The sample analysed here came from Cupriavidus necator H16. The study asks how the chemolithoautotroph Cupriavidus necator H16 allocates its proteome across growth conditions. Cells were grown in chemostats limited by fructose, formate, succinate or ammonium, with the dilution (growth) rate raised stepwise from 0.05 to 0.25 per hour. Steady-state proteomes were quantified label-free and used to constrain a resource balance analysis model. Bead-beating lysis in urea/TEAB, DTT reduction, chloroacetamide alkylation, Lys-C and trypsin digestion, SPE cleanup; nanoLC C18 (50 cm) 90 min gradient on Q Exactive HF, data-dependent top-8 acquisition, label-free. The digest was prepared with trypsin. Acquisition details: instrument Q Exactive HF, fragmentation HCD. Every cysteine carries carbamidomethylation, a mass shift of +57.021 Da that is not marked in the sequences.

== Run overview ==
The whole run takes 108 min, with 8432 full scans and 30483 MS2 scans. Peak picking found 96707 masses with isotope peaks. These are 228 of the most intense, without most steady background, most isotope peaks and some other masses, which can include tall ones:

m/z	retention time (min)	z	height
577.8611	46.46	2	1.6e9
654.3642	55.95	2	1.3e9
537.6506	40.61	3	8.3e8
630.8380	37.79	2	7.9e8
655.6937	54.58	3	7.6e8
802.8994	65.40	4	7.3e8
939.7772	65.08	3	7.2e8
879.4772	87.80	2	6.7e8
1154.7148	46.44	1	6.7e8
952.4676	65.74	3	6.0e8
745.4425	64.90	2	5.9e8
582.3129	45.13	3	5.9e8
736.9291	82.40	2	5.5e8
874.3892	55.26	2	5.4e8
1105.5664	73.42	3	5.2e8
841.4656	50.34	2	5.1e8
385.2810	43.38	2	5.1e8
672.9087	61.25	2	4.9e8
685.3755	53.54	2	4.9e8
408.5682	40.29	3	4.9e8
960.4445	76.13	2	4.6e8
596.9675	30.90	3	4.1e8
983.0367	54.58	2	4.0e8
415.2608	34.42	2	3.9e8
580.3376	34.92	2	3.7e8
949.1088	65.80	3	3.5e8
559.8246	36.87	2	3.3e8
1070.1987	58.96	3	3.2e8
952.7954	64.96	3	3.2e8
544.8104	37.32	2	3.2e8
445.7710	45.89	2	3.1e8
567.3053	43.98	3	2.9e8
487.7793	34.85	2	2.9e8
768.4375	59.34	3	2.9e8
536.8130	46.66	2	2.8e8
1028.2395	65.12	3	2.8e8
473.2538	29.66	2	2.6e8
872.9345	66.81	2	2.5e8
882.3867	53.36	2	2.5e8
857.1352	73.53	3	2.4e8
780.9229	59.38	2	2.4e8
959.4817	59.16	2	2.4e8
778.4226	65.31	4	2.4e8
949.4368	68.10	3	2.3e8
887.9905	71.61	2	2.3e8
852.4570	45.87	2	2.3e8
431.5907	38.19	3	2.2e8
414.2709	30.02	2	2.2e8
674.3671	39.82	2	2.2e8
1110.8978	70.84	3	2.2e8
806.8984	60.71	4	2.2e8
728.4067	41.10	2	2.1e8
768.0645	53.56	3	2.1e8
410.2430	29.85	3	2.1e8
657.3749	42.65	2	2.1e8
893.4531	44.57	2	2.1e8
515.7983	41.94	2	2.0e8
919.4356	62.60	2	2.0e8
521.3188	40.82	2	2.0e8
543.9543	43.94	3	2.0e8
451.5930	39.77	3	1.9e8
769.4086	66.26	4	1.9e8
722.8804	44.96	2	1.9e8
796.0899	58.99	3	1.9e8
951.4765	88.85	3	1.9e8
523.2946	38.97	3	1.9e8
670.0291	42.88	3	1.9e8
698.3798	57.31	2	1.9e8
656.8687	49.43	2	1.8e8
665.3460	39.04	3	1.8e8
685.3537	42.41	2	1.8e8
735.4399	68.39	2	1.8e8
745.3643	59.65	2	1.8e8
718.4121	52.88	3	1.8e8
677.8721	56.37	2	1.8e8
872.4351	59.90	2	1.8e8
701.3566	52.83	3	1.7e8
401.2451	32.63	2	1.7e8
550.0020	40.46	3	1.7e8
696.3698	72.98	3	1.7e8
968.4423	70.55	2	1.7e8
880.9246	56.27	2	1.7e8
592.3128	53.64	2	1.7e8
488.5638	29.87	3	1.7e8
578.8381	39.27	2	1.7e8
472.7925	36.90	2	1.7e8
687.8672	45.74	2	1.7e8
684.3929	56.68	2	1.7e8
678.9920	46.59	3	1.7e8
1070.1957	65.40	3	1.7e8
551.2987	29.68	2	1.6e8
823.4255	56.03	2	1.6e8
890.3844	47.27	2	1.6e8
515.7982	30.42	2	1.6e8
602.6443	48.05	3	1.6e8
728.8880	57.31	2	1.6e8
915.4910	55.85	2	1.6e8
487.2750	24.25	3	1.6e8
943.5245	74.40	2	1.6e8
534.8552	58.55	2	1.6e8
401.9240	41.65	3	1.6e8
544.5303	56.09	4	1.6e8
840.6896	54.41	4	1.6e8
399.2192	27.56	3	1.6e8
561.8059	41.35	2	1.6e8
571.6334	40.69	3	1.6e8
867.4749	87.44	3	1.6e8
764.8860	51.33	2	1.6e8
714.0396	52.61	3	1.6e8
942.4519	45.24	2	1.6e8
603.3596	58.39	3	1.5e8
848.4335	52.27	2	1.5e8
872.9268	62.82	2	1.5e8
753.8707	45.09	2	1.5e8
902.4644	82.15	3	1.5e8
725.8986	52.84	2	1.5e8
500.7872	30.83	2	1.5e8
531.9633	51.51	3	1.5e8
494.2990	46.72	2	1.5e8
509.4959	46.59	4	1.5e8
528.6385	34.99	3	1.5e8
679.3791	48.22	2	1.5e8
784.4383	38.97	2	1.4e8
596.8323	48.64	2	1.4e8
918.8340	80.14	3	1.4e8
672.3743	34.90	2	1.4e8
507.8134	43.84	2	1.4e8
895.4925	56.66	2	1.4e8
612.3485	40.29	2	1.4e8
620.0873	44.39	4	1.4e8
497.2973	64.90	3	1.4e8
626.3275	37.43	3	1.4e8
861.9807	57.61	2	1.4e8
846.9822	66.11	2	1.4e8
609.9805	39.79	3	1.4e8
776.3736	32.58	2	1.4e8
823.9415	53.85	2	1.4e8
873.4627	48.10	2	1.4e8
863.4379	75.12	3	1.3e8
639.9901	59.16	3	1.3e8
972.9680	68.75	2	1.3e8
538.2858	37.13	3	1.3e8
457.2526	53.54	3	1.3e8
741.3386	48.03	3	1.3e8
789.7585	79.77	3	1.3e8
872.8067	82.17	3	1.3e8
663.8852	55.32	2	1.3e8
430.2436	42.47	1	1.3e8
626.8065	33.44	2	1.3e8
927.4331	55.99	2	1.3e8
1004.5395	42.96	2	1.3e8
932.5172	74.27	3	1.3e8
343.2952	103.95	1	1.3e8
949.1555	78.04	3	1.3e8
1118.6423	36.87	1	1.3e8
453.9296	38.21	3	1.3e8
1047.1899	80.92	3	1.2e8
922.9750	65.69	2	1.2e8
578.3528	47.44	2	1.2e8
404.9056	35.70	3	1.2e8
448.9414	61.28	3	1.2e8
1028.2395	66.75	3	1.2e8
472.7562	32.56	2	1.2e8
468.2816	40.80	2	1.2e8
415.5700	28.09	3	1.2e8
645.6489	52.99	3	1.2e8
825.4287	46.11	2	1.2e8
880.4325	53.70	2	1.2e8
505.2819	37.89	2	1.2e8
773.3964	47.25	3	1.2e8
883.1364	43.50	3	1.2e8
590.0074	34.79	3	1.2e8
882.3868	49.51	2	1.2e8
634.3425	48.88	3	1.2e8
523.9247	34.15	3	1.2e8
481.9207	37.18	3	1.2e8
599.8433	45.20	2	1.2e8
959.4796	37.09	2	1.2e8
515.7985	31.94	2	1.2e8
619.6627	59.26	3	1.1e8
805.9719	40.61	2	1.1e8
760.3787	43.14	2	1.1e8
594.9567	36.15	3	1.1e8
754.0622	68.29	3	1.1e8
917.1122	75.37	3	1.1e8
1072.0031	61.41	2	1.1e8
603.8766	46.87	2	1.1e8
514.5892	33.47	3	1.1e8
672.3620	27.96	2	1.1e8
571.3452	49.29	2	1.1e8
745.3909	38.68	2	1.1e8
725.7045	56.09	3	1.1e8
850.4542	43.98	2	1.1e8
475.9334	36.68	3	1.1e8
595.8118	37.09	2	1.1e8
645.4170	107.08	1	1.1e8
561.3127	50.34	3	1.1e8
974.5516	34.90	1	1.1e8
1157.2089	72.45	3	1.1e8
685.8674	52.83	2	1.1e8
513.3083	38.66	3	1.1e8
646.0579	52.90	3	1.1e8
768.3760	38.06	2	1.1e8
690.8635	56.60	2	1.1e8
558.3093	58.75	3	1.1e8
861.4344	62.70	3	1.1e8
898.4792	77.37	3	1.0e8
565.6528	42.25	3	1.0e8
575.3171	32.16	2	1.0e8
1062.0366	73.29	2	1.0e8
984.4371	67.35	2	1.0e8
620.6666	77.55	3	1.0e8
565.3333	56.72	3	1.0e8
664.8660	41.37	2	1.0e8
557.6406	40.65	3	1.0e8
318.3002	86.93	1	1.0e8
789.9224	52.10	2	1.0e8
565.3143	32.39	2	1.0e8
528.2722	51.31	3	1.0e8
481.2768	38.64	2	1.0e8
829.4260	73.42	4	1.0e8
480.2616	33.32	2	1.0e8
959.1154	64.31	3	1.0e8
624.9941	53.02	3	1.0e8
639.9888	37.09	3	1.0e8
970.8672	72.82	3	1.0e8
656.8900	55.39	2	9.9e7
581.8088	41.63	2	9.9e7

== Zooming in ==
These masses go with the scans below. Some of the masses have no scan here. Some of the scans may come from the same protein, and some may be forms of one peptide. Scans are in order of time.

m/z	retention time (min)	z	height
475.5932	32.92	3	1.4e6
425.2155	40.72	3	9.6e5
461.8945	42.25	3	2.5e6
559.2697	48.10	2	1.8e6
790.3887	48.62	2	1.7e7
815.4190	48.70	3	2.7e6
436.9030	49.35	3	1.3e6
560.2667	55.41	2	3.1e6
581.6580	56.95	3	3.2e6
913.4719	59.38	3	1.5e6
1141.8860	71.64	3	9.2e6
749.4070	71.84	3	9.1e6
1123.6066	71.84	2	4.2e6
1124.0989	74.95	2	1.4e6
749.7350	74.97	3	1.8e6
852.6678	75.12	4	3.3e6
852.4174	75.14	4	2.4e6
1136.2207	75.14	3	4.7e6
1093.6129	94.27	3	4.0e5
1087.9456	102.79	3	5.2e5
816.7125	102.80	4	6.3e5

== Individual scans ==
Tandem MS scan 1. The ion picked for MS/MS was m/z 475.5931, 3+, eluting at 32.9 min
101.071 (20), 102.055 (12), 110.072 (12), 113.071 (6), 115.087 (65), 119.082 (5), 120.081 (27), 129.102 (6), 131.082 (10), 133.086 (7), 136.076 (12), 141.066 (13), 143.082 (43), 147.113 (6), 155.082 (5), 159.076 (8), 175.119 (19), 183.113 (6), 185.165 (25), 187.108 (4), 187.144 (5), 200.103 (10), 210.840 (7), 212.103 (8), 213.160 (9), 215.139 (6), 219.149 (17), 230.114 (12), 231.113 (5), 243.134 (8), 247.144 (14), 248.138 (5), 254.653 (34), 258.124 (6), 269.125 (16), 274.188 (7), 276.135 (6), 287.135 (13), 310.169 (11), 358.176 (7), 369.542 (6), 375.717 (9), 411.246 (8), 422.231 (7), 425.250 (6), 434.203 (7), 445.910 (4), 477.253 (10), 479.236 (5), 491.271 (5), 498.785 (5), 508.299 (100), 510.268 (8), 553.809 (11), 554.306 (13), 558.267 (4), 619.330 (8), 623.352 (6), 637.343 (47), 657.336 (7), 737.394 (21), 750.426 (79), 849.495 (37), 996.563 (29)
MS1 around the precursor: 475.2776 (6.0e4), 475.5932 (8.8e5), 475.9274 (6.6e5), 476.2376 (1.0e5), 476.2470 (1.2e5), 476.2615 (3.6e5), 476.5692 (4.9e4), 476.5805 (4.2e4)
Assignments: 101.07 -> imm(Q), 102.06 -> imm(E), 110.07 -> imm(H), 115.09 -> a2, 120.08 -> imm(F), 131.08 -> internal GT-CO, 141.07 -> internal GT-H2O, 143.08 -> b2, 159.08 -> internal GT, 175.12 -> y1, 185.17 -> internal VI-CO, 200.10 -> b3, 212.10 -> internal TQ-H2O, 213.16 -> internal VI, 215.14 -> internal IE-CO, 219.15 -> internal FV-CO, 230.11 -> internal TQ, 243.13 -> internal IE, 247.14 -> internal FV, 248.14 -> internal QF-CO, 254.65 -> y4²⁺, 269.13 -> internal GTQ-H2O, 274.19 -> y2, 276.14 -> internal QF, 287.14 -> internal GTQ, 310.17 -> y5-H2O²⁺, 375.72 -> y6²⁺, 411.25 -> y3, 425.25 -> y7²⁺, 434.20 -> internal GTQF, 491.27 -> y4-NH3, 498.79 -> y8²⁺, 508.30 -> y4, 553.81 -> y9-H2O²⁺, 554.31 -> y9-NH3²⁺, 558.27 -> b6-H2O, 619.33 -> y5-H2O, 637.34 -> y5, 657.34 -> b7-H2O, 750.43 -> y6, 849.50 -> y7, 996.56 -> y8
Ranking:
1. AAGTQFVIEPHVR	almost certain, 99%
Protein: Glyoxalase (H16_B1267, Q0K1R7)

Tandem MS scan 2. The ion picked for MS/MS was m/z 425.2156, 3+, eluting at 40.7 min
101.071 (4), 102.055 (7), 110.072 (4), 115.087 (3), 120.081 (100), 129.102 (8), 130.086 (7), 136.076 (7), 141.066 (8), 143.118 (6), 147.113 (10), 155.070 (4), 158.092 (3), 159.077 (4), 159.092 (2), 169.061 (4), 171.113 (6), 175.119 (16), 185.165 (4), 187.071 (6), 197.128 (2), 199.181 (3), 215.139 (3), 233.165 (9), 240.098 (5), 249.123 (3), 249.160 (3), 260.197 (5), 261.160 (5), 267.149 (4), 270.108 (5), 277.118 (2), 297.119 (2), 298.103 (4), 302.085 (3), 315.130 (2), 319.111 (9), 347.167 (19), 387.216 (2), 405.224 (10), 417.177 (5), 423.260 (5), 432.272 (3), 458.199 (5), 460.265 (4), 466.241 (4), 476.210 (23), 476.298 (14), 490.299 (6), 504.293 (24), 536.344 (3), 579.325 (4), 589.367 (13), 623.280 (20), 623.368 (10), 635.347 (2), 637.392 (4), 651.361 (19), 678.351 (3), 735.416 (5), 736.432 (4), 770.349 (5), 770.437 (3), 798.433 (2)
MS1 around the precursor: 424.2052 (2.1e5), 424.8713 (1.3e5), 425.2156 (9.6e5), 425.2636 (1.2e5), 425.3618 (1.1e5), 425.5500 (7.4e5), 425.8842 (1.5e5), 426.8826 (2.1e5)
Assignments: 102.06 -> imm(E), 120.08 -> imm(F), 158.09 -> y1-NH3, 159.08 -> internal EG-CO, 169.06 -> internal EG-H2O, 175.12 -> y1, 187.07 -> internal EG, 249.12 -> internal FT, 277.12 -> internal FE, 347.17 -> y3, 387.22 -> b3-H2O, 405.22 -> b3, 458.20 -> y4-H2O, 476.21 -> y4, 476.30 -> a4, 504.29 -> b4, 623.28 -> y5, 623.37 -> a5, 651.36 -> b5, 770.35 -> y6, 770.44 -> a6, 798.43 -> b6
Ranking:
1. RFTVFFEGDR	almost certain, 99%
Protein: Outer membrane protein assembly factor BamE (bamE, Q0K704)

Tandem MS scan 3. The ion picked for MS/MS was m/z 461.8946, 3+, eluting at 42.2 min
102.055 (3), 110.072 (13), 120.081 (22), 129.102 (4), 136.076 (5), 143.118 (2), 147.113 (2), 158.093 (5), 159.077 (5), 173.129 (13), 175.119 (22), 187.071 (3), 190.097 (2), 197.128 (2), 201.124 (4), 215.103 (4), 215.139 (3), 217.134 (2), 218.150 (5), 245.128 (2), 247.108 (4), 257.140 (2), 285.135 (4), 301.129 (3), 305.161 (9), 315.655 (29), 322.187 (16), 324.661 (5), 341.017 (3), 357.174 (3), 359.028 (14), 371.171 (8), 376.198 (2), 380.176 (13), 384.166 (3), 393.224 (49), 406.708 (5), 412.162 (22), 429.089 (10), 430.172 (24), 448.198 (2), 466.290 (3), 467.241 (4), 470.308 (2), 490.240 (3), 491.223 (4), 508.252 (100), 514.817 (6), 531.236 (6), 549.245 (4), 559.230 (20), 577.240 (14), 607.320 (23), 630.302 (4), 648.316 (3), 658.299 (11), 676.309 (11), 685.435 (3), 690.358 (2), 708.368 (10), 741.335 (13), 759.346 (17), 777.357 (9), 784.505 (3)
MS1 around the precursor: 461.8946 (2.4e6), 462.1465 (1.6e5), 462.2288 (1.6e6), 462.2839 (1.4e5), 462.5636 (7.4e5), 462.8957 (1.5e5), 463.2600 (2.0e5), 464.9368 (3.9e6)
Assignments: 102.06 -> a1, 110.07 -> imm(H), 120.08 -> imm(F), 136.08 -> imm(Y), 158.09 -> y1-NH3, 159.08 -> internal DA-CO, 173.13 -> internal VT-CO, 175.12 -> y1, 187.07 -> internal DA, 201.12 -> internal VT, 215.10 -> internal VD, 257.14 -> internal HF-CO, 285.14 -> internal HF, 301.13 -> internal YH, 305.16 -> y2-NH3, 322.19 -> y2, 376.20 -> y3-NH3, 380.18 -> b6-H2O²⁺, 393.22 -> y3, 412.16 -> b3-H2O, 430.17 -> b3, 448.20 -> internal YHF, 490.24 -> y4-H2O, 491.22 -> y4-NH3, 508.25 -> y4, 549.25 -> a4, 559.23 -> b4-H2O, 577.24 -> b4, 607.32 -> y5, 648.32 -> a5, 658.30 -> b5-H2O, 676.31 -> b5, 690.36 -> y6-H2O, 708.37 -> y6, 759.35 -> b6-H2O, 777.36 -> b6
Ranking:
1. EYHFVTVDAFR	almost certain, 99%
Protein: Guanylate kinase (gmk, Q0KD23)

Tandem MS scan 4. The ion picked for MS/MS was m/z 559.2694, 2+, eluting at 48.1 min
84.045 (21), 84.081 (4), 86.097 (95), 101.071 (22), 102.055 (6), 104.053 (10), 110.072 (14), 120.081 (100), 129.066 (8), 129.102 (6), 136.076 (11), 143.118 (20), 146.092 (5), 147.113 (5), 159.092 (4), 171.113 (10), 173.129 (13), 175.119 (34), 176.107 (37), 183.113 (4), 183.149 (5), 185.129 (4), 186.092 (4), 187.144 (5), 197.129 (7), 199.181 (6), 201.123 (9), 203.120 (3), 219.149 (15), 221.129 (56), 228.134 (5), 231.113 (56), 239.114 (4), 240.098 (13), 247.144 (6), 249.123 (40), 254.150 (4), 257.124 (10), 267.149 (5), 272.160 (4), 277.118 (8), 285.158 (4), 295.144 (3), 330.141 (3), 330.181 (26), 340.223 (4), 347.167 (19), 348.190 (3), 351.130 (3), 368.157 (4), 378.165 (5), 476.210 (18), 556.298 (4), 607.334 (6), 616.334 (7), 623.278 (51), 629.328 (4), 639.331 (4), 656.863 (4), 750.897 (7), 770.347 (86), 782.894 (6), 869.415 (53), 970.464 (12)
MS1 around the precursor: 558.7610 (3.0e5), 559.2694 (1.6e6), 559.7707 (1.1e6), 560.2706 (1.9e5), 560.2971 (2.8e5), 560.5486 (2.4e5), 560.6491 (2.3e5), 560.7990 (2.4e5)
Relative to scan 2, the neutral mass is about 156.10 Da lighter. The peaks in common include scan 2's y1, y3, y4, y5 and y6. Shifted by that mass: that scan's b3 to 249.12 (b2 here), b4 to 348.19 (b3 here).
Assignments: 84.05 -> imm(E-H2O), 102.06 -> imm(E), 120.08 -> imm(F), 173.13 -> internal TV-CO, 175.12 -> y1, 183.11 -> internal TV-H2O, 201.12 -> internal TV, 219.15 -> internal VF-CO, 221.13 -> a2, 231.11 -> b2-H2O, 247.14 -> internal VF, 249.12 -> b2, 267.15 -> internal FF-CO, 277.12 -> internal FE, 295.14 -> internal FF, 330.14 -> y3-NH3, 330.18 -> b3-H2O, 347.17 -> y3, 348.19 -> b3, 476.21 -> y4, 623.28 -> y5, 770.35 -> y6, 869.42 -> y7, 970.46 -> y8
Ranking:
1. FTVFFEGDR	almost certain, 99%
Protein: Outer membrane protein assembly factor BamE (bamE, Q0K704)

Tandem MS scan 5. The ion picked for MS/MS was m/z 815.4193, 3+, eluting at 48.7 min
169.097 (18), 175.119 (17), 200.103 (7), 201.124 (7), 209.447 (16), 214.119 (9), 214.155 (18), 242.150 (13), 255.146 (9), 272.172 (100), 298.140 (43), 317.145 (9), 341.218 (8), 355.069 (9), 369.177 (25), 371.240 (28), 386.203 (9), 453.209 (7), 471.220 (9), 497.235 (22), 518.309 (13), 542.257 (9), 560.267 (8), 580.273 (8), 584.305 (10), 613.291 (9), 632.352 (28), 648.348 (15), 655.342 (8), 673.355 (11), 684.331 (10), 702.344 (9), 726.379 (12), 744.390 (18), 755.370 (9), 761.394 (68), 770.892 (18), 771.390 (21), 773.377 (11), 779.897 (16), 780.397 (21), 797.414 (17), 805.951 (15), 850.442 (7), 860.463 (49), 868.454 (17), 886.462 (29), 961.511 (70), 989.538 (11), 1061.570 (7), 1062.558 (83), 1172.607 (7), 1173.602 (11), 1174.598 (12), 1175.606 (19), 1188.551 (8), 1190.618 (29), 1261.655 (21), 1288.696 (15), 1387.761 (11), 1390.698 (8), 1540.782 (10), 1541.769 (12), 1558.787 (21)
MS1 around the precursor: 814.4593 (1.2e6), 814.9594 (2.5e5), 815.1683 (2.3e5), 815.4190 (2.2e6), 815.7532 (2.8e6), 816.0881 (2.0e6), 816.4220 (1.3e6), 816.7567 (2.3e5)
Assignments: 169.10 -> internal AP, 175.12 -> y1, 200.10 -> internal AQ, 201.12 -> b2, 214.12 -> internal AAA, 255.15 -> y2-NH3, 272.17 -> y2, 298.14 -> internal PAE, 317.15 -> internal STGA, 369.18 -> internal APAE, 371.24 -> y3, 497.24 -> internal PAEAQ, 518.31 -> y4, 584.31 -> b7-H2O, 632.35 -> y5, 655.34 -> b8-H2O, 673.36 -> b8, 726.38 -> b9-H2O, 744.39 -> b9, 761.39 -> y6, 770.89 -> y14-H2O²⁺, 771.39 -> y14-NH3²⁺, 779.90 -> y14²⁺, 780.40 -> y14²⁺+i, 797.41 -> b10-H2O, 860.46 -> y7, 868.45 -> b11-H2O, 886.46 -> b11, 961.51 -> y8, 1062.56 -> y9, 1172.61 -> y10-H2O, 1173.60 -> y10-H2O+i, 1174.60 -> y10-H2O+2i, 1190.62 -> y10, 1261.66 -> y11, 1390.70 -> y12, 1540.78 -> y14-H2O, 1541.77 -> y14-NH3, 1558.79 -> y14
Ranking:
1. ISTGATAAAAAPAEAQTTVENFVPR	almost certain, 99%
Protein: Outer membrane protein assembly factor BamE (bamE, Q0K704)

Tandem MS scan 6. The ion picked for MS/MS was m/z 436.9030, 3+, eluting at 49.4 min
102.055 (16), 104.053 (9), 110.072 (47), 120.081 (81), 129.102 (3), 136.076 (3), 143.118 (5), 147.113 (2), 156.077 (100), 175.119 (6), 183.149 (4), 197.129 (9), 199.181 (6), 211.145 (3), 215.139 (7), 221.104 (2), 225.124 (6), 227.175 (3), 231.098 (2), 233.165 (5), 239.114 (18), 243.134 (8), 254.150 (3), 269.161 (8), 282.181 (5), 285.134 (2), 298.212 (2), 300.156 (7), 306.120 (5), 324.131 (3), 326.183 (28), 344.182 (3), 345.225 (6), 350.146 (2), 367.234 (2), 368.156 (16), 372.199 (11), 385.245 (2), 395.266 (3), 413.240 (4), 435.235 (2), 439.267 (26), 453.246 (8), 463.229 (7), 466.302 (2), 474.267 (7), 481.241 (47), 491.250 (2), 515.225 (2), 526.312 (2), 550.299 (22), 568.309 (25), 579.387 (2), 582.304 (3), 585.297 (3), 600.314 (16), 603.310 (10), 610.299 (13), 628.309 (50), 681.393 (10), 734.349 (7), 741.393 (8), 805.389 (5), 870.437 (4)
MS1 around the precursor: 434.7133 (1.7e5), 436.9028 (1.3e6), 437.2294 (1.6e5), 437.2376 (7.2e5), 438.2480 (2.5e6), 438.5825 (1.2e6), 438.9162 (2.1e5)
Assignments: 102.06 -> imm(E), 110.07 -> imm(H), 120.08 -> imm(F), 156.08 -> y1, 215.14 -> internal EL-CO, 221.10 -> b2-H2O, 225.12 -> internal EL-H2O, 231.10 -> internal TE, 239.11 -> b2, 243.13 -> internal EL, 269.16 -> y2, 300.16 -> internal ELG, 326.18 -> y3, 344.18 -> internal TEL, 350.15 -> b3-H2O, 368.16 -> b3, 413.24 -> internal IELG, 439.27 -> y4, 453.25 -> a4, 463.23 -> b4-H2O, 481.24 -> b4, 491.25 -> internal TELF, 550.30 -> y5-H2O, 568.31 -> y5, 600.31 -> a5, 610.30 -> b5-H2O, 628.31 -> b5, 681.39 -> y6, 741.39 -> b6, 870.44 -> b7
Ranking:
1. HTELFIELGIH	almost certain, 99%
Protein: Guanylate kinase (gmk, Q0KD23)

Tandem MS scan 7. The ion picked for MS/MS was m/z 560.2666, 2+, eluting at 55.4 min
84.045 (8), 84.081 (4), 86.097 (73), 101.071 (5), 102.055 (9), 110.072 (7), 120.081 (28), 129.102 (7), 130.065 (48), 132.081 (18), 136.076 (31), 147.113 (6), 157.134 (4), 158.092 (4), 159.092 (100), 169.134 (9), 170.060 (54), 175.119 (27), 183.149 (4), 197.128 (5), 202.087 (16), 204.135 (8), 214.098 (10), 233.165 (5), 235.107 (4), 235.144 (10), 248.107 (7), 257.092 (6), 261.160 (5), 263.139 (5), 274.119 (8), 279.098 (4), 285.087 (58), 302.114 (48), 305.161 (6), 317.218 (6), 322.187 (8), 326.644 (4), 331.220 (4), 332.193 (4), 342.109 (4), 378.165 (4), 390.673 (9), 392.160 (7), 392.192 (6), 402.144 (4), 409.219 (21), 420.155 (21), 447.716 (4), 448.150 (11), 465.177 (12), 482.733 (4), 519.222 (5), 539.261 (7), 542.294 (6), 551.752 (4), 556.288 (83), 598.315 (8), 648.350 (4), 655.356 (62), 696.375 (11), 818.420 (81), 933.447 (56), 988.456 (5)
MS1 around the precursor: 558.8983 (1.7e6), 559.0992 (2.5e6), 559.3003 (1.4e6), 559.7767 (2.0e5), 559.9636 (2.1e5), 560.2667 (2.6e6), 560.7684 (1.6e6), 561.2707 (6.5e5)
Assignments: 120.08 -> imm(F), 136.08 -> imm(Y), 158.09 -> y1-NH3, 159.09 -> imm(W), 175.12 -> y1, 235.11 -> internal FS, 235.14 -> internal YV-CO, 263.14 -> internal YV, 274.12 -> a2, 279.10 -> internal DY, 302.11 -> b2, 305.16 -> y2-NH3, 322.19 -> y2, 378.17 -> internal DYV, 392.19 -> y3-NH3, 409.22 -> y3, 465.18 -> b3, 539.26 -> y4-NH3, 551.75 -> parent-NH3²⁺, 556.29 -> y4, 655.36 -> y5, 818.42 -> y6, 933.45 -> y7
Ranking:
1. WDYVFSFR	almost certain, 99%
Protein: Outer membrane protein assembly factor BamE (bamE, Q0K704)

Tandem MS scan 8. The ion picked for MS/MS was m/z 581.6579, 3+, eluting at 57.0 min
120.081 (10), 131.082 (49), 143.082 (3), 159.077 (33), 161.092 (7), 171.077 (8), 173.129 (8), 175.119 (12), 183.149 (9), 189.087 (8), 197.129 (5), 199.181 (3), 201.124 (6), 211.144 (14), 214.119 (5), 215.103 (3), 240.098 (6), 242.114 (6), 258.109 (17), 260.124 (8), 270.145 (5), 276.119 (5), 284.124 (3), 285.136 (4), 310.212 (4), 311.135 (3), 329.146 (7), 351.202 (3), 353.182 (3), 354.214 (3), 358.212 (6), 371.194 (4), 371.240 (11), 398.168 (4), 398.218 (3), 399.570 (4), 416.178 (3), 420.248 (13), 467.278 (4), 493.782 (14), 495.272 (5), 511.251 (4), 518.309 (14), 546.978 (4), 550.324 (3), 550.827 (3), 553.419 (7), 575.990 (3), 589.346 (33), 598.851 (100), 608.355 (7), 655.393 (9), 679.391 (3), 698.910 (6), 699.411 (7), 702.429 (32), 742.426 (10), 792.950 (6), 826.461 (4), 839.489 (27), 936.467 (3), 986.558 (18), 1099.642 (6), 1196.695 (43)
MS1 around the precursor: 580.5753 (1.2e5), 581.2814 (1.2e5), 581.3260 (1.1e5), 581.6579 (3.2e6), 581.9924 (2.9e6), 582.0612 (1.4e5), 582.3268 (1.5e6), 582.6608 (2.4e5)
Assignments: 120.08 -> imm(F), 131.08 -> a2, 159.08 -> b2, 161.09 -> internal TS-CO, 171.08 -> internal TS-H2O, 173.13 -> internal SI-CO, 175.12 -> y1, 183.15 -> internal IP-CO, 189.09 -> internal TS, 197.13 -> internal PV, 201.12 -> internal SI, 211.14 -> internal IP, 242.11 -> b3-H2O, 258.11 -> internal TSS-H2O, 260.12 -> b3, 276.12 -> internal TSS, 285.14 -> internal FH, 329.15 -> b4-H2O, 354.21 -> y3-NH3, 358.21 -> internal PLF, 371.24 -> y3, 398.22 -> internal LFH, 416.18 -> b5-H2O, 420.25 -> y7²⁺, 493.78 -> y8²⁺, 495.27 -> internal PLFH, 518.31 -> y4, 550.32 -> y9²⁺, 550.83 -> y9²⁺+i, 589.35 -> y5, 598.85 -> y10²⁺, 608.36 -> internal PLFHL, 655.39 -> y11²⁺, 679.39 -> internal PLFHLA, 698.91 -> y12²⁺, 699.41 -> y12²⁺+i, 702.43 -> y6, 742.43 -> y13²⁺, 792.95 -> y14²⁺, 839.49 -> y7, 986.56 -> y8, 1099.64 -> y9, 1196.70 -> y10
Ranking:
1. SATSSIPLFHLAFPVR	almost certain, 99%
Protein: Glyoxalase (H16_B1267, Q0K1R7)

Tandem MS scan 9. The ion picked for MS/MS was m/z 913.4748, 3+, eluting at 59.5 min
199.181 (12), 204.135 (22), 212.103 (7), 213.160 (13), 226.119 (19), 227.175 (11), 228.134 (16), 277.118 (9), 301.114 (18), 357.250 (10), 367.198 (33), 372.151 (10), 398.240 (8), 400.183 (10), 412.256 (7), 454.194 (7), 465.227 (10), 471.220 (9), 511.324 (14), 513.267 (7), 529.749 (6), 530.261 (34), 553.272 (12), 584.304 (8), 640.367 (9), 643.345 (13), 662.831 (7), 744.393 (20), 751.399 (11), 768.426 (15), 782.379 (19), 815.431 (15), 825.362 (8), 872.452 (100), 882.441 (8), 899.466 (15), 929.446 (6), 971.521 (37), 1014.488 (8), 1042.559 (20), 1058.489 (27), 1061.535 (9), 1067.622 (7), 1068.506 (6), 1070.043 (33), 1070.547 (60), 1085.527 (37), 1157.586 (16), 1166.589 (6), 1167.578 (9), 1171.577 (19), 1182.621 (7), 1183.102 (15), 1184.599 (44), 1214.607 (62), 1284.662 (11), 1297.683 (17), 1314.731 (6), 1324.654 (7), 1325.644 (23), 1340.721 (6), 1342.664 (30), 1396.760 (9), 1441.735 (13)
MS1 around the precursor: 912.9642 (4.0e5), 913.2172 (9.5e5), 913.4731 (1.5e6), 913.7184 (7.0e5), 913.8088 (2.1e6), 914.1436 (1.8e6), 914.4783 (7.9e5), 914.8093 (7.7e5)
Assignments: none
Ranking: unknown

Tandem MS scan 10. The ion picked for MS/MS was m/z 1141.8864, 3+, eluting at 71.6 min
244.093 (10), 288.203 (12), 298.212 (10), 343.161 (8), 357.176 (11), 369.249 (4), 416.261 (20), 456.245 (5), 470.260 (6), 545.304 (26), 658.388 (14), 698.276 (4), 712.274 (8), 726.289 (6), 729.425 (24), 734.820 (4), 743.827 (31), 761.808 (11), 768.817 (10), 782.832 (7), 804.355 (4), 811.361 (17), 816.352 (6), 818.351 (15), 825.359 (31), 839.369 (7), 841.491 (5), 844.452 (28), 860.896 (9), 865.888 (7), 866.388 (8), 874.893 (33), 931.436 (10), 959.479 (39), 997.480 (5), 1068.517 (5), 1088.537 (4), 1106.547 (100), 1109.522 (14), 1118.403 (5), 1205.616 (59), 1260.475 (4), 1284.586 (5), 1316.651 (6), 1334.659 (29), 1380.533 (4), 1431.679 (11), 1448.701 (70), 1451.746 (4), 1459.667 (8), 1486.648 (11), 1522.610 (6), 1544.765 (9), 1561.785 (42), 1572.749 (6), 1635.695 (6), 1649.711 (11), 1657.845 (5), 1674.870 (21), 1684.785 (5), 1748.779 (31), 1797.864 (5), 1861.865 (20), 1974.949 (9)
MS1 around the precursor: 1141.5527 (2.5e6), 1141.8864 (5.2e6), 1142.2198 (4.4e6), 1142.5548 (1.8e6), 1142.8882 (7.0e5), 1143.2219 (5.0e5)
Assignments: 244.09 -> internal NE, 288.20 -> y2, 298.21 -> b3, 343.16 -> internal NEV, 357.18 -> internal INE, 369.25 -> b4, 416.26 -> y3, 456.25 -> internal INEV, 470.26 -> internal IINE, 545.30 -> y4, 658.39 -> y5, 729.43 -> y6, 734.82 -> b15-H2O²⁺, 743.83 -> b15²⁺, 816.35 -> b16-H2O²⁺, 825.36 -> b16²⁺, 844.45 -> y7, 865.89 -> b17-H2O²⁺, 866.39 -> b17-H2O²⁺+i, 874.89 -> b17²⁺, 931.44 -> b18²⁺, 959.48 -> y8, 997.48 -> b10, 1068.52 -> b11, 1088.54 -> y9-H2O, 1106.55 -> y9, 1109.52 -> b21²⁺, 1205.62 -> y10, 1284.59 -> b13, 1316.65 -> y11-H2O, 1334.66 -> y11, 1431.68 -> y12-NH3, 1448.70 -> y12, 1486.65 -> b15, 1544.77 -> y13-NH3, 1561.79 -> y13, 1649.71 -> b16, 1657.85 -> y14-NH3, 1674.87 -> y14, 1684.79 -> b17-CH4SO, 1748.78 -> b17, 1797.86 -> b18-CH4SO, 1861.87 -> b18, 1974.95 -> b19
Ranking:
1. LLAAGSEM(+15.99)AHASESDYVIINEVFDDALEQLR via the M+1 peak	almost certain, 99%
Protein: Guanylate kinase (gmk, Q0KD23)

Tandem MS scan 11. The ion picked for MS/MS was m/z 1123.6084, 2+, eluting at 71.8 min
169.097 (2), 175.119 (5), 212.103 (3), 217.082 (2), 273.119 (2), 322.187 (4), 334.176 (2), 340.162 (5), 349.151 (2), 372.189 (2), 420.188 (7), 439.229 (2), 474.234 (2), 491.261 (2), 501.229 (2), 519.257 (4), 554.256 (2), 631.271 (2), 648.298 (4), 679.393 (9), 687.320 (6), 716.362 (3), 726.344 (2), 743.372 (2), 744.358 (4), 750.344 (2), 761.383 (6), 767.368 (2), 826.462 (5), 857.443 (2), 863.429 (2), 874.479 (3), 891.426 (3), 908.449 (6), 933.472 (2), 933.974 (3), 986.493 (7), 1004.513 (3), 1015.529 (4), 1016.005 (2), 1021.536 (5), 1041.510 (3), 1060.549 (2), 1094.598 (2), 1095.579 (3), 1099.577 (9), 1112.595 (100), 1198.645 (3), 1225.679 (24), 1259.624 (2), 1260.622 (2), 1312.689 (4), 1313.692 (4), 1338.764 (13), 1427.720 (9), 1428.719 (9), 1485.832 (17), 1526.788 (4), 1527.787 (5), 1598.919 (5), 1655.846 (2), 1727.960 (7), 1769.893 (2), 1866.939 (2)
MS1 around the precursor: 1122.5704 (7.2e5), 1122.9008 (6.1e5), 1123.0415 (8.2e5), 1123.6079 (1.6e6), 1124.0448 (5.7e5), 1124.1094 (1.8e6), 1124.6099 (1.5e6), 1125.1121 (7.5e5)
Assignments: 175.12 -> y1, 273.12 -> internal SNA, 349.15 -> b3, 372.19 -> internal SNAV, 420.19 -> b4, 491.26 -> a5, 519.26 -> b5, 631.27 -> b6-NH3, 648.30 -> b6, 743.37 -> b7-H2O, 744.36 -> b7-NH3, 761.38 -> b7, 891.43 -> b8-NH3, 908.45 -> b8, 1004.51 -> b9-NH3, 1021.54 -> b9, 1112.60 -> y10, 1225.68 -> y11, 1338.76 -> y12, 1485.83 -> y13, 1598.92 -> y14, 1727.96 -> y15
Ranking:
1. FSNAVEIFILPPSLTALEER	almost certain, 99%
Protein: Guanylate kinase (gmk, Q0KD23)

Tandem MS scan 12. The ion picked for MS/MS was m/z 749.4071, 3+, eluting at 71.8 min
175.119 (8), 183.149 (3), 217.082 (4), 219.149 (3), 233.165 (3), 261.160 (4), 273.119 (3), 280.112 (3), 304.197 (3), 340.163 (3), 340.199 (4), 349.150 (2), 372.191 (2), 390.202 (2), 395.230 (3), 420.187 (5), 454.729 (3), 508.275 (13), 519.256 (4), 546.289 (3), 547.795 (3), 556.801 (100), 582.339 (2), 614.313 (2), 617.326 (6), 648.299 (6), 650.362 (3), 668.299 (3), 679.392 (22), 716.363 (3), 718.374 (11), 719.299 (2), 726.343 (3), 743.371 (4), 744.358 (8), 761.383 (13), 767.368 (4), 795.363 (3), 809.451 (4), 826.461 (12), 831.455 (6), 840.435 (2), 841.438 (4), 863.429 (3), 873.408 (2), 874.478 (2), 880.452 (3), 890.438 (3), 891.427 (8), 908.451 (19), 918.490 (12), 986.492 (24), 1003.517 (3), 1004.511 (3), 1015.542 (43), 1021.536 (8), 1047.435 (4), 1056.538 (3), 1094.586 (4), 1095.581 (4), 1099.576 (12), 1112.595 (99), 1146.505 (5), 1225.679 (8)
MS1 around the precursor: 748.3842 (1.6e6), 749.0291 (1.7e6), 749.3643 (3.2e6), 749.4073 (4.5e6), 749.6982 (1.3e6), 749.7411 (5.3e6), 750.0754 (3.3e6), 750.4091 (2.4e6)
Same neutral mass as scan 11, in a different charge state and at about the same time. Recurring here: scan 11's b5, b6, b7, b8, b9, y1, y10 and y11.
Assignments: 175.12 -> y1, 233.17 -> internal IF-CO, 261.16 -> internal IF, 273.12 -> internal SNA, 349.15 -> b3, 372.19 -> internal SNAV, 390.20 -> internal EIF, 395.23 -> internal LPPS, 420.19 -> b4, 508.28 -> y9²⁺, 519.26 -> b5, 546.29 -> y4, 547.80 -> y10-H2O²⁺, 556.80 -> y10²⁺, 617.33 -> y5, 648.30 -> b6, 718.37 -> y6, 743.37 -> b7-H2O, 744.36 -> b7-NH3, 761.38 -> b7, 831.46 -> y7, 880.45 -> a8, 890.44 -> b8-H2O, 891.43 -> b8-NH3, 908.45 -> b8, 918.49 -> y8, 1003.52 -> b9-H2O, 1004.51 -> b9-NH3, 1015.54 -> y9, 1021.54 -> b9, 1094.59 -> y10-H2O, 1095.58 -> y10-H2O+i, 1112.60 -> y10, 1225.68 -> y11
Ranking:
1. FSNAVEIFILPPSLTALEER	almost certain, 99%
Protein: Guanylate kinase (gmk, Q0KD23)

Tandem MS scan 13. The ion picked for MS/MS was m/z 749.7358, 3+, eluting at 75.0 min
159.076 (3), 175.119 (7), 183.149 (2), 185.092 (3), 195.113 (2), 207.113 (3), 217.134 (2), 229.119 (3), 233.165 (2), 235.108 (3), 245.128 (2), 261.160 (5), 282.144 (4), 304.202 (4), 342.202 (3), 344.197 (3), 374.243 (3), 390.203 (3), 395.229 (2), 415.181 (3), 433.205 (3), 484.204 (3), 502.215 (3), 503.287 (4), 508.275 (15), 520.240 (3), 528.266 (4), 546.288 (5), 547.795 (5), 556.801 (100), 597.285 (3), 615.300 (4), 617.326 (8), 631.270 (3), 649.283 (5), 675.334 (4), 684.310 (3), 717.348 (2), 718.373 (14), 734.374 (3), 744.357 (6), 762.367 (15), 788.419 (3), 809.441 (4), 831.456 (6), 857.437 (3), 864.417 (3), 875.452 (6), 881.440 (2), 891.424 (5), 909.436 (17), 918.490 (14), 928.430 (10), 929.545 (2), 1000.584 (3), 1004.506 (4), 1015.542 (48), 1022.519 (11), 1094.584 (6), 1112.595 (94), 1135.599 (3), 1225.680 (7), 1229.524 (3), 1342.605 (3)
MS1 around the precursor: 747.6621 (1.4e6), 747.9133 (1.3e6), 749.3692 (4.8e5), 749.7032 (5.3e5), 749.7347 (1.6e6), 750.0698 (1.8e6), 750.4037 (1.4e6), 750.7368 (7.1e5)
Relative to scan 11, the neutral mass is about 0.98 Da heavier. Shared peaks include that scan's y1, y10 and y11. Shifted by that mass: scan 11's b5 to 520.24, b6 to 649.28, b7 to 762.37, b8 to 909.44, b9 to 1022.52.
Assignments: 175.12 -> y1, 185.09 -> internal PS, 195.11 -> internal PP, 207.11 -> a2, 229.12 -> internal VE, 233.17 -> internal IF-CO, 235.11 -> b2, 261.16 -> internal IF, 282.14 -> internal PPS, 342.20 -> internal VEI, 374.24 -> internal IFI, 390.20 -> internal EIF, 395.23 -> internal LPPS, 415.18 -> internal N(+0.98)AVE, 433.21 -> y3, 503.29 -> internal EIFI, 508.28 -> y9²⁺, 520.24 -> b5, 546.29 -> y4, 547.80 -> y10-H2O²⁺, 556.80 -> y10²⁺, 617.33 -> y5, 631.27 -> b6-H2O, 649.28 -> b6, 718.37 -> y6, 734.37 -> a7, 744.36 -> b7-H2O, 762.37 -> b7, 831.46 -> y7, 881.44 -> a8, 891.42 -> b8-H2O, 909.44 -> b8, 918.49 -> y8, 1004.51 -> b9-H2O, 1015.54 -> y9, 1022.52 -> b9, 1094.58 -> y10-H2O, 1112.60 -> y10, 1135.60 -> b10, 1225.68 -> y11
Ranking:
1. FSN(+0.98)AVEIFILPPSLTALEER	highly likely, 95%
Protein: Guanylate kinase (gmk, Q0KD23)

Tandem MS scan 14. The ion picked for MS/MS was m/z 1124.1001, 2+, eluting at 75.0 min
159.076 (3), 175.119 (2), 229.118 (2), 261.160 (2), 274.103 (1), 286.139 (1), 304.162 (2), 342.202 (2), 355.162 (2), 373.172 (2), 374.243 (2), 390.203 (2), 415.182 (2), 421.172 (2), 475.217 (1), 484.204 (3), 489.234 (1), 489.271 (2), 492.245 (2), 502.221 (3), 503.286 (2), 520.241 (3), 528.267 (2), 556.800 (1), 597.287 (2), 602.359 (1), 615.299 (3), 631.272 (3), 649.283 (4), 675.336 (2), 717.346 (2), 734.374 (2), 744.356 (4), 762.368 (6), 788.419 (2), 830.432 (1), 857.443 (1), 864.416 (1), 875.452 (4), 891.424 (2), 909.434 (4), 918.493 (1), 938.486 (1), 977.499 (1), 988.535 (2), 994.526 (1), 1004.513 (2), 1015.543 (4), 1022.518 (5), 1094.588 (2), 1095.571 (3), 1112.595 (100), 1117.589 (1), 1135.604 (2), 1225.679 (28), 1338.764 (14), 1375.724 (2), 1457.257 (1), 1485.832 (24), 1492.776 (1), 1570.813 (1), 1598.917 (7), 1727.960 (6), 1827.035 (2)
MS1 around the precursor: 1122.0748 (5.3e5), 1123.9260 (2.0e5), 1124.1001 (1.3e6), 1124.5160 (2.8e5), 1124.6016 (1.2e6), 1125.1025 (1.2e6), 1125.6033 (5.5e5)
The same neutral mass as scan 13, in a different charge state and at about the same time. Recurring here: scan 13's b9, b10, y1, y8, y9, y10, y10²⁺ and y11.
Assignments: 175.12 -> y1, 229.12 -> internal VE, 261.16 -> internal IF, 274.10 -> internal SN(+0.98)A, 286.14 -> internal N(+0.98)AV, 304.16 -> y2, 342.20 -> internal VEI, 373.17 -> internal SN(+0.98)AV, 374.24 -> internal IFI, 390.20 -> internal EIF, 415.18 -> internal N(+0.98)AVE, 421.17 -> b4, 489.27 -> internal VEIF, 492.25 -> a5, 503.29 -> internal EIFI, 520.24 -> b5, 556.80 -> y10²⁺, 631.27 -> b6-H2O, 649.28 -> b6, 734.37 -> a7, 744.36 -> b7-H2O, 762.37 -> b7, 891.42 -> b8-H2O, 909.43 -> b8, 918.49 -> y8, 994.53 -> a9, 1004.51 -> b9-H2O, 1015.54 -> y9, 1022.52 -> b9, 1094.59 -> y10-H2O, 1095.57 -> y10-NH3, 1112.60 -> y10, 1117.59 -> b10-H2O, 1135.60 -> b10, 1225.68 -> y11, 1338.76 -> y12, 1485.83 -> y13, 1598.92 -> y14, 1727.96 -> y15, 1827.04 -> y16
Ranking:
1. FSN(+0.98)AVEIFILPPSLTALEER	highly likely, 90%
Protein: Guanylate kinase (gmk, Q0KD23)

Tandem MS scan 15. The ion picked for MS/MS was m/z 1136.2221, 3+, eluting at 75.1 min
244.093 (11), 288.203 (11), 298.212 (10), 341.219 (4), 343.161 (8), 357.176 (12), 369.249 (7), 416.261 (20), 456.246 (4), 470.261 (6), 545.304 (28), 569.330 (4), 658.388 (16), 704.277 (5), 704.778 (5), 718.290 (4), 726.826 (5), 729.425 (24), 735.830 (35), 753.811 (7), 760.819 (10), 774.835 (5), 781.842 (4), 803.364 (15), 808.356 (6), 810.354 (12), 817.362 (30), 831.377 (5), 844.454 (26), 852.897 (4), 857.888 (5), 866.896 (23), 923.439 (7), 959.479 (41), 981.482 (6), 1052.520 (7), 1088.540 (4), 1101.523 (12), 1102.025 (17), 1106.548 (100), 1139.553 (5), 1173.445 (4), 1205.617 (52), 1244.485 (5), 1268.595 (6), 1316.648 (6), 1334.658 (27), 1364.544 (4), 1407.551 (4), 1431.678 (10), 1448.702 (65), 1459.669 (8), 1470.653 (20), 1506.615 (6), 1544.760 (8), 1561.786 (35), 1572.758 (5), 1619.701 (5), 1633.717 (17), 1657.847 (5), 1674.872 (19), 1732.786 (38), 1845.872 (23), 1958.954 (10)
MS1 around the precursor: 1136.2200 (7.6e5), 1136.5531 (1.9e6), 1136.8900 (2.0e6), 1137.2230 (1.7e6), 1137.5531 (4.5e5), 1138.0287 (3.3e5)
Assignments: 244.09 -> internal NE, 288.20 -> y2, 298.21 -> b3, 341.22 -> internal IIN, 343.16 -> internal NEV, 357.18 -> internal INE, 369.25 -> b4, 416.26 -> y3, 456.25 -> internal INEV, 470.26 -> internal IINE, 545.30 -> y4, 658.39 -> y5, 726.83 -> b15-H2O²⁺, 729.43 -> y6, 735.83 -> b15²⁺, 808.36 -> b16-H2O²⁺, 817.36 -> b16²⁺, 844.45 -> y7, 857.89 -> b17-H2O²⁺, 866.90 -> b17²⁺, 923.44 -> b18²⁺, 959.48 -> y8, 981.48 -> b10, 1052.52 -> b11, 1088.54 -> y9-H2O, 1101.52 -> b21²⁺, 1102.03 -> b21²⁺+i, 1106.55 -> y9, 1139.55 -> b12, 1205.62 -> y10, 1268.60 -> b13, 1316.65 -> y11-H2O, 1334.66 -> y11, 1431.68 -> b27²⁺, 1448.70 -> y12, 1470.65 -> b15, 1544.76 -> y13-NH3, 1561.79 -> y13, 1633.72 -> b16, 1657.85 -> y14-NH3, 1674.87 -> y14, 1732.79 -> b17, 1845.87 -> b18, 1958.95 -> b19
Ranking:
1. LLAAGSEMAHASESDYVIINEVFDDALEQLR	almost certain, 99%
Protein: Guanylate kinase (gmk, Q0KD23)

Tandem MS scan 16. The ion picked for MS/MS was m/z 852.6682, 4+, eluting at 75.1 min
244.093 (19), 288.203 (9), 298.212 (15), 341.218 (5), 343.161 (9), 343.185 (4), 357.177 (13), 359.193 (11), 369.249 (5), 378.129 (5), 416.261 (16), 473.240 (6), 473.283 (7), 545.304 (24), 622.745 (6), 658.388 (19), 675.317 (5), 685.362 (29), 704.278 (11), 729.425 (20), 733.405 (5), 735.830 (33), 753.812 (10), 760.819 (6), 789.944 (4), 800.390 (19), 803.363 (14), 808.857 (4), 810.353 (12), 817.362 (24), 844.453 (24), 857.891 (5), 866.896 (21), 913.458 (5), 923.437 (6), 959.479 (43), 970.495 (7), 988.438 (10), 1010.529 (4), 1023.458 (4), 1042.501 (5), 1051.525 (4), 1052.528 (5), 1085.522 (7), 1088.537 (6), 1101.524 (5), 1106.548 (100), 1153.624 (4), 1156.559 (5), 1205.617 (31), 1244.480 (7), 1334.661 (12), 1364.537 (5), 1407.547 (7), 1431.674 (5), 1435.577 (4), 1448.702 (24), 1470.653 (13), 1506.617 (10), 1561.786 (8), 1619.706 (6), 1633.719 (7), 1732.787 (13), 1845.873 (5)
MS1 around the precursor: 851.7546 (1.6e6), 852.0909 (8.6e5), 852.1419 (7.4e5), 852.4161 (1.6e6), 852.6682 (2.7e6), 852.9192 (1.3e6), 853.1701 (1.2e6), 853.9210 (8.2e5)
Assignments: 244.09 -> internal NE, 288.20 -> y2, 298.21 -> b3, 341.22 -> internal IIN, 343.16 -> internal NEV, 357.18 -> internal INE, 369.25 -> b4, 378.13 -> internal FDD, 416.26 -> y3, 545.30 -> y4, 658.39 -> y5, 729.43 -> y6, 735.83 -> b15²⁺, 817.36 -> b16²⁺, 844.45 -> y7, 857.89 -> b17-H2O²⁺, 866.90 -> b17²⁺, 923.44 -> b18²⁺, 959.48 -> y8, 1052.53 -> b11, 1088.54 -> y9-H2O, 1101.52 -> b21²⁺, 1106.55 -> y9, 1205.62 -> y10, 1334.66 -> y11, 1431.67 -> b27²⁺, 1448.70 -> y12, 1470.65 -> b15, 1561.79 -> y13, 1633.72 -> b16, 1732.79 -> b17, 1845.87 -> b18
Ranking:
1. LLAAGSEMAHASESDYVIINEVFDDALEQLR via the M+1 peak	almost certain, 99%
Protein: Guanylate kinase (gmk, Q0KD23)

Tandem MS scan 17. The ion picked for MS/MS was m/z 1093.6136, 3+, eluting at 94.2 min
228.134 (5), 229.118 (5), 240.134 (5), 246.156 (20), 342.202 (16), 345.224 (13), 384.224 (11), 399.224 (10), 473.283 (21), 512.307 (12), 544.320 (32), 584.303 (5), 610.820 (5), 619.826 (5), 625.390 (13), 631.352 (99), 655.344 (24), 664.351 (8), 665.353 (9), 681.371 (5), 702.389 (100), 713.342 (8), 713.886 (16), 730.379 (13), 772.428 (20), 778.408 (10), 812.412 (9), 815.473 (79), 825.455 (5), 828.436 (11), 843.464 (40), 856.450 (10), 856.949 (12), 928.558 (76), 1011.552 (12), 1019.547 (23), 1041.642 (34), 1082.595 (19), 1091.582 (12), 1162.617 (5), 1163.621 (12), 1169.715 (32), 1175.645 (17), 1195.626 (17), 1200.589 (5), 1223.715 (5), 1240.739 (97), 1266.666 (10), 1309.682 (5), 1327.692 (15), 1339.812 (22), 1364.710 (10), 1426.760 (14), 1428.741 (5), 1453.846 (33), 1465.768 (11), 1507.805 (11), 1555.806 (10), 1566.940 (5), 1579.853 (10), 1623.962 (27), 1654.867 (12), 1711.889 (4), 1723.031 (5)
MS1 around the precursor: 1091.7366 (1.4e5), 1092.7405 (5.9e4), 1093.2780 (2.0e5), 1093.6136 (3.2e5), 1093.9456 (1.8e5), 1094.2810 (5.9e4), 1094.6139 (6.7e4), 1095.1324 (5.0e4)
Assignments: 228.13 -> internal LN, 229.12 -> internal LD, 240.13 -> internal APA, 246.16 -> y2, 342.20 -> b3, 345.22 -> y3, 384.22 -> internal VGLN, 399.22 -> internal LDLG, 473.28 -> y4, 512.31 -> b5, 544.32 -> y5, 625.39 -> b6, 631.35 -> y6, 702.39 -> y7, 772.43 -> b7, 815.47 -> y8, 825.46 -> b8-H2O, 843.46 -> b8, 928.56 -> y9, 1011.55 -> b10, 1041.64 -> y10, 1082.60 -> b11, 1223.72 -> y12-NH3, 1240.74 -> y12, 1309.68 -> b14-H2O, 1327.69 -> b14, 1339.81 -> y13, 1426.76 -> b15, 1453.85 -> y14, 1555.81 -> b16, 1566.94 -> y15, 1623.96 -> y16, 1654.87 -> b17, 1711.89 -> b18, 1723.03 -> y17
Ranking:
1. LLDLGLM(+15.99)APAASSAVEVGLNVAQLLLASAQVAR via the M+1 peak	almost certain, 99%
Protein: DUF2134 domain-containing protein (H16_B0192, Q0K4T1)

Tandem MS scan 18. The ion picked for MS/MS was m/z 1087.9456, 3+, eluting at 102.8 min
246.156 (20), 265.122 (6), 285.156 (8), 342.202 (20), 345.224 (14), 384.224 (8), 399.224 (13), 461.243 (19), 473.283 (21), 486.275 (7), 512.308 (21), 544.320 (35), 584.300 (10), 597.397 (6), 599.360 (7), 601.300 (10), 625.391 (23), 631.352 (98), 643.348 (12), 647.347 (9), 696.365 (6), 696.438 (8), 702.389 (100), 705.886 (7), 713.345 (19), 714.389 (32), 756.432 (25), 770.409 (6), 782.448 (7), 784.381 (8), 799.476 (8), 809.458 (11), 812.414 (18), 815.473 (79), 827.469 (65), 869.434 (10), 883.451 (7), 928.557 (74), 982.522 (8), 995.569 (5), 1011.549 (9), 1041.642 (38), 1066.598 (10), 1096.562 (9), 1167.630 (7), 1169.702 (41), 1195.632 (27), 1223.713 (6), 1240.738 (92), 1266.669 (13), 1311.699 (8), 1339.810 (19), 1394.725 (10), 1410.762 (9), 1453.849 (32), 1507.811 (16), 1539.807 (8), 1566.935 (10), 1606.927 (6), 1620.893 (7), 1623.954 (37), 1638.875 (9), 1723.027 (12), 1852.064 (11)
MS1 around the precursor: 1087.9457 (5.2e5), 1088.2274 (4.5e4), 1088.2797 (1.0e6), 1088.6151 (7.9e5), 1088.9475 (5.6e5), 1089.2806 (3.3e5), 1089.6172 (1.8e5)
Assignments: 246.16 -> y2, 285.16 -> internal GLN, 342.20 -> b3, 345.22 -> y3, 384.22 -> internal VGLN, 399.22 -> internal LDLG, 473.28 -> y4, 512.31 -> b5, 544.32 -> y5, 597.40 -> a6, 625.39 -> b6, 631.35 -> y6, 702.39 -> y7, 756.43 -> b7, 799.48 -> a8, 809.46 -> b8-H2O, 815.47 -> y8, 827.47 -> b8, 928.56 -> y9, 1041.64 -> y10, 1066.60 -> b11, 1169.70 -> y11, 1223.71 -> y12-NH3, 1240.74 -> y12, 1311.70 -> b14, 1339.81 -> y13, 1410.76 -> b15, 1453.85 -> y14, 1539.81 -> b16, 1566.94 -> y15, 1606.93 -> y16-NH3, 1623.95 -> y16, 1638.88 -> b17, 1723.03 -> y17, 1852.06 -> y18
Ranking:
1. LLDLGLMAPAASSAVEVGLNVAQLLLASAQVAR	almost certain, 99%
Protein: DUF2134 domain-containing protein (H16_B0192, Q0K4T1)

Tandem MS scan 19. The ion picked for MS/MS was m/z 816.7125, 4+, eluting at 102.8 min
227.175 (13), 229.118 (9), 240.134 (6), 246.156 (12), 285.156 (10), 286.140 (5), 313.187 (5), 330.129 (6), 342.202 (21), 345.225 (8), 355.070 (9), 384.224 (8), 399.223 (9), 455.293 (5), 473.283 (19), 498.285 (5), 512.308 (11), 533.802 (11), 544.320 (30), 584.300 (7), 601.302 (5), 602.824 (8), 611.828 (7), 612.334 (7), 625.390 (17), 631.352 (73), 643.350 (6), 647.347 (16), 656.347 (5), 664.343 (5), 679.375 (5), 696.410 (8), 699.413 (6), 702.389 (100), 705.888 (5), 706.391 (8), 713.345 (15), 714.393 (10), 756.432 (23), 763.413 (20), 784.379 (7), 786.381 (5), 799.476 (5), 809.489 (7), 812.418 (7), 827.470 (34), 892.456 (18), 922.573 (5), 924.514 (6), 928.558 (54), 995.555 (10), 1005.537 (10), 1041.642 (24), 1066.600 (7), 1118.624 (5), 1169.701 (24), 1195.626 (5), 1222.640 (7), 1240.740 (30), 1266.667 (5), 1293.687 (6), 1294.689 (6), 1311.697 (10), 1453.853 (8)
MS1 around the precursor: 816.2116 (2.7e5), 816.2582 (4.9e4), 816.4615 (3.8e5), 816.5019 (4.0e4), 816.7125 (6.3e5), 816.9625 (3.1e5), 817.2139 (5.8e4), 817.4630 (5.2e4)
Assignments: 227.18 -> b2, 229.12 -> internal LD, 240.13 -> internal APA, 246.16 -> y2, 285.16 -> internal GLN, 286.14 -> internal DLG, 313.19 -> internal AQL, 342.20 -> b3, 345.23 -> y3, 384.22 -> internal VGLN, 399.22 -> internal LDLG, 473.28 -> y4, 512.31 -> b5, 544.32 -> y5, 625.39 -> b6, 631.35 -> y6, 702.39 -> y7, 756.43 -> b7, 799.48 -> a8, 827.47 -> b8, 924.51 -> b9, 928.56 -> y9, 995.56 -> b10, 1041.64 -> y10, 1066.60 -> b11, 1169.70 -> y11, 1222.64 -> b13-H2O, 1240.74 -> y12, 1293.69 -> b14-H2O, 1294.69 -> b14-H2O+i, 1311.70 -> b14, 1453.85 -> y14
Ranking:
1. LLDLGLMAPAASSAVEVGLNVAQLLLASAQVAR via the M+2 peak	almost certain, 99%
Protein: DUF2134 domain-containing protein (H16_B0192, Q0K4T1)

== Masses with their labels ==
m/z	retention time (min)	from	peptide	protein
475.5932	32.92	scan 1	AAGTQFVIEPHVR	Glyoxalase (Q0K1R7)
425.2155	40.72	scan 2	RFTVFFEGDR	bamE
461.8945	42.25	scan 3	EYHFVTVDAFR	gmk
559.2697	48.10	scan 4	FTVFFEGDR	bamE
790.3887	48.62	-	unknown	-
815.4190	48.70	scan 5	ISTGATAAAAAPAEAQTTVENFVPR	bamE
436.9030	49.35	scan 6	HTELFIELGIH	gmk
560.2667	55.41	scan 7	WDYVFSFR	bamE
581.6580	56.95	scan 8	SATSSIPLFHLAFPVR	Glyoxalase (Q0K1R7)
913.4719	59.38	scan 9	unknown	-
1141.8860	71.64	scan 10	LLAAGSEM(+15.99)AHASESDYVIINEVFDDALEQLR via the M+1 peak	gmk
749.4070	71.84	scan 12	FSNAVEIFILPPSLTALEER	gmk
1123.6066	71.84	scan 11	FSNAVEIFILPPSLTALEER	gmk
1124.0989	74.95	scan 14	FSN(+0.98)AVEIFILPPSLTALEER	gmk
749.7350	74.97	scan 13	FSN(+0.98)AVEIFILPPSLTALEER	gmk
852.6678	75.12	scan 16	LLAAGSEMAHASESDYVIINEVFDDALEQLR via the M+1 peak	gmk
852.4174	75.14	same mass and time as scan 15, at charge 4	LLAAGSEMAHASESDYVIINEVFDDALEQLR	gmk
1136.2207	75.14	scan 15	LLAAGSEMAHASESDYVIINEVFDDALEQLR	gmk
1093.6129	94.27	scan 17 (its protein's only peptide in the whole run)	LLDLGLM(+15.99)APAASSAVEVGLNVAQLLLASAQVAR via the M+1 peak	DUF2134 domain-containing protein (Q0K4T1) (rests on one peptide)
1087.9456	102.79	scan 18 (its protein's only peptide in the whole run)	LLDLGLMAPAASSAVEVGLNVAQLLLASAQVAR	DUF2134 domain-containing protein (Q0K4T1) (rests on one peptide)
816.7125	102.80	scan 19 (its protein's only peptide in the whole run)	LLDLGLMAPAASSAVEVGLNVAQLLLASAQVAR via the M+2 peak	DUF2134 domain-containing protein (Q0K4T1) (rests on one peptide)

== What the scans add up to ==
- Scans 1 and 8: 2 peptides of Glyoxalase (H16_B1267, Q0K1R7). These scans cover residues 2-17 and 96-108 of its 143 residues.
- Scans 2, 4, 5 and 7: 4 peptides of Outer membrane protein assembly factor BamE (bamE, Q0K704). These scans cover residues 89-96, 107-116 and 150-174 of its 207 residues.
- Scans 3, 6, 10, 11, 12, 13, 14, 15 and 16: 4 peptides of Guanylate kinase (gmk, Q0KD23). These scans cover residues 66-76, 128-147, 163-193 and 210-220 of its 220 residues.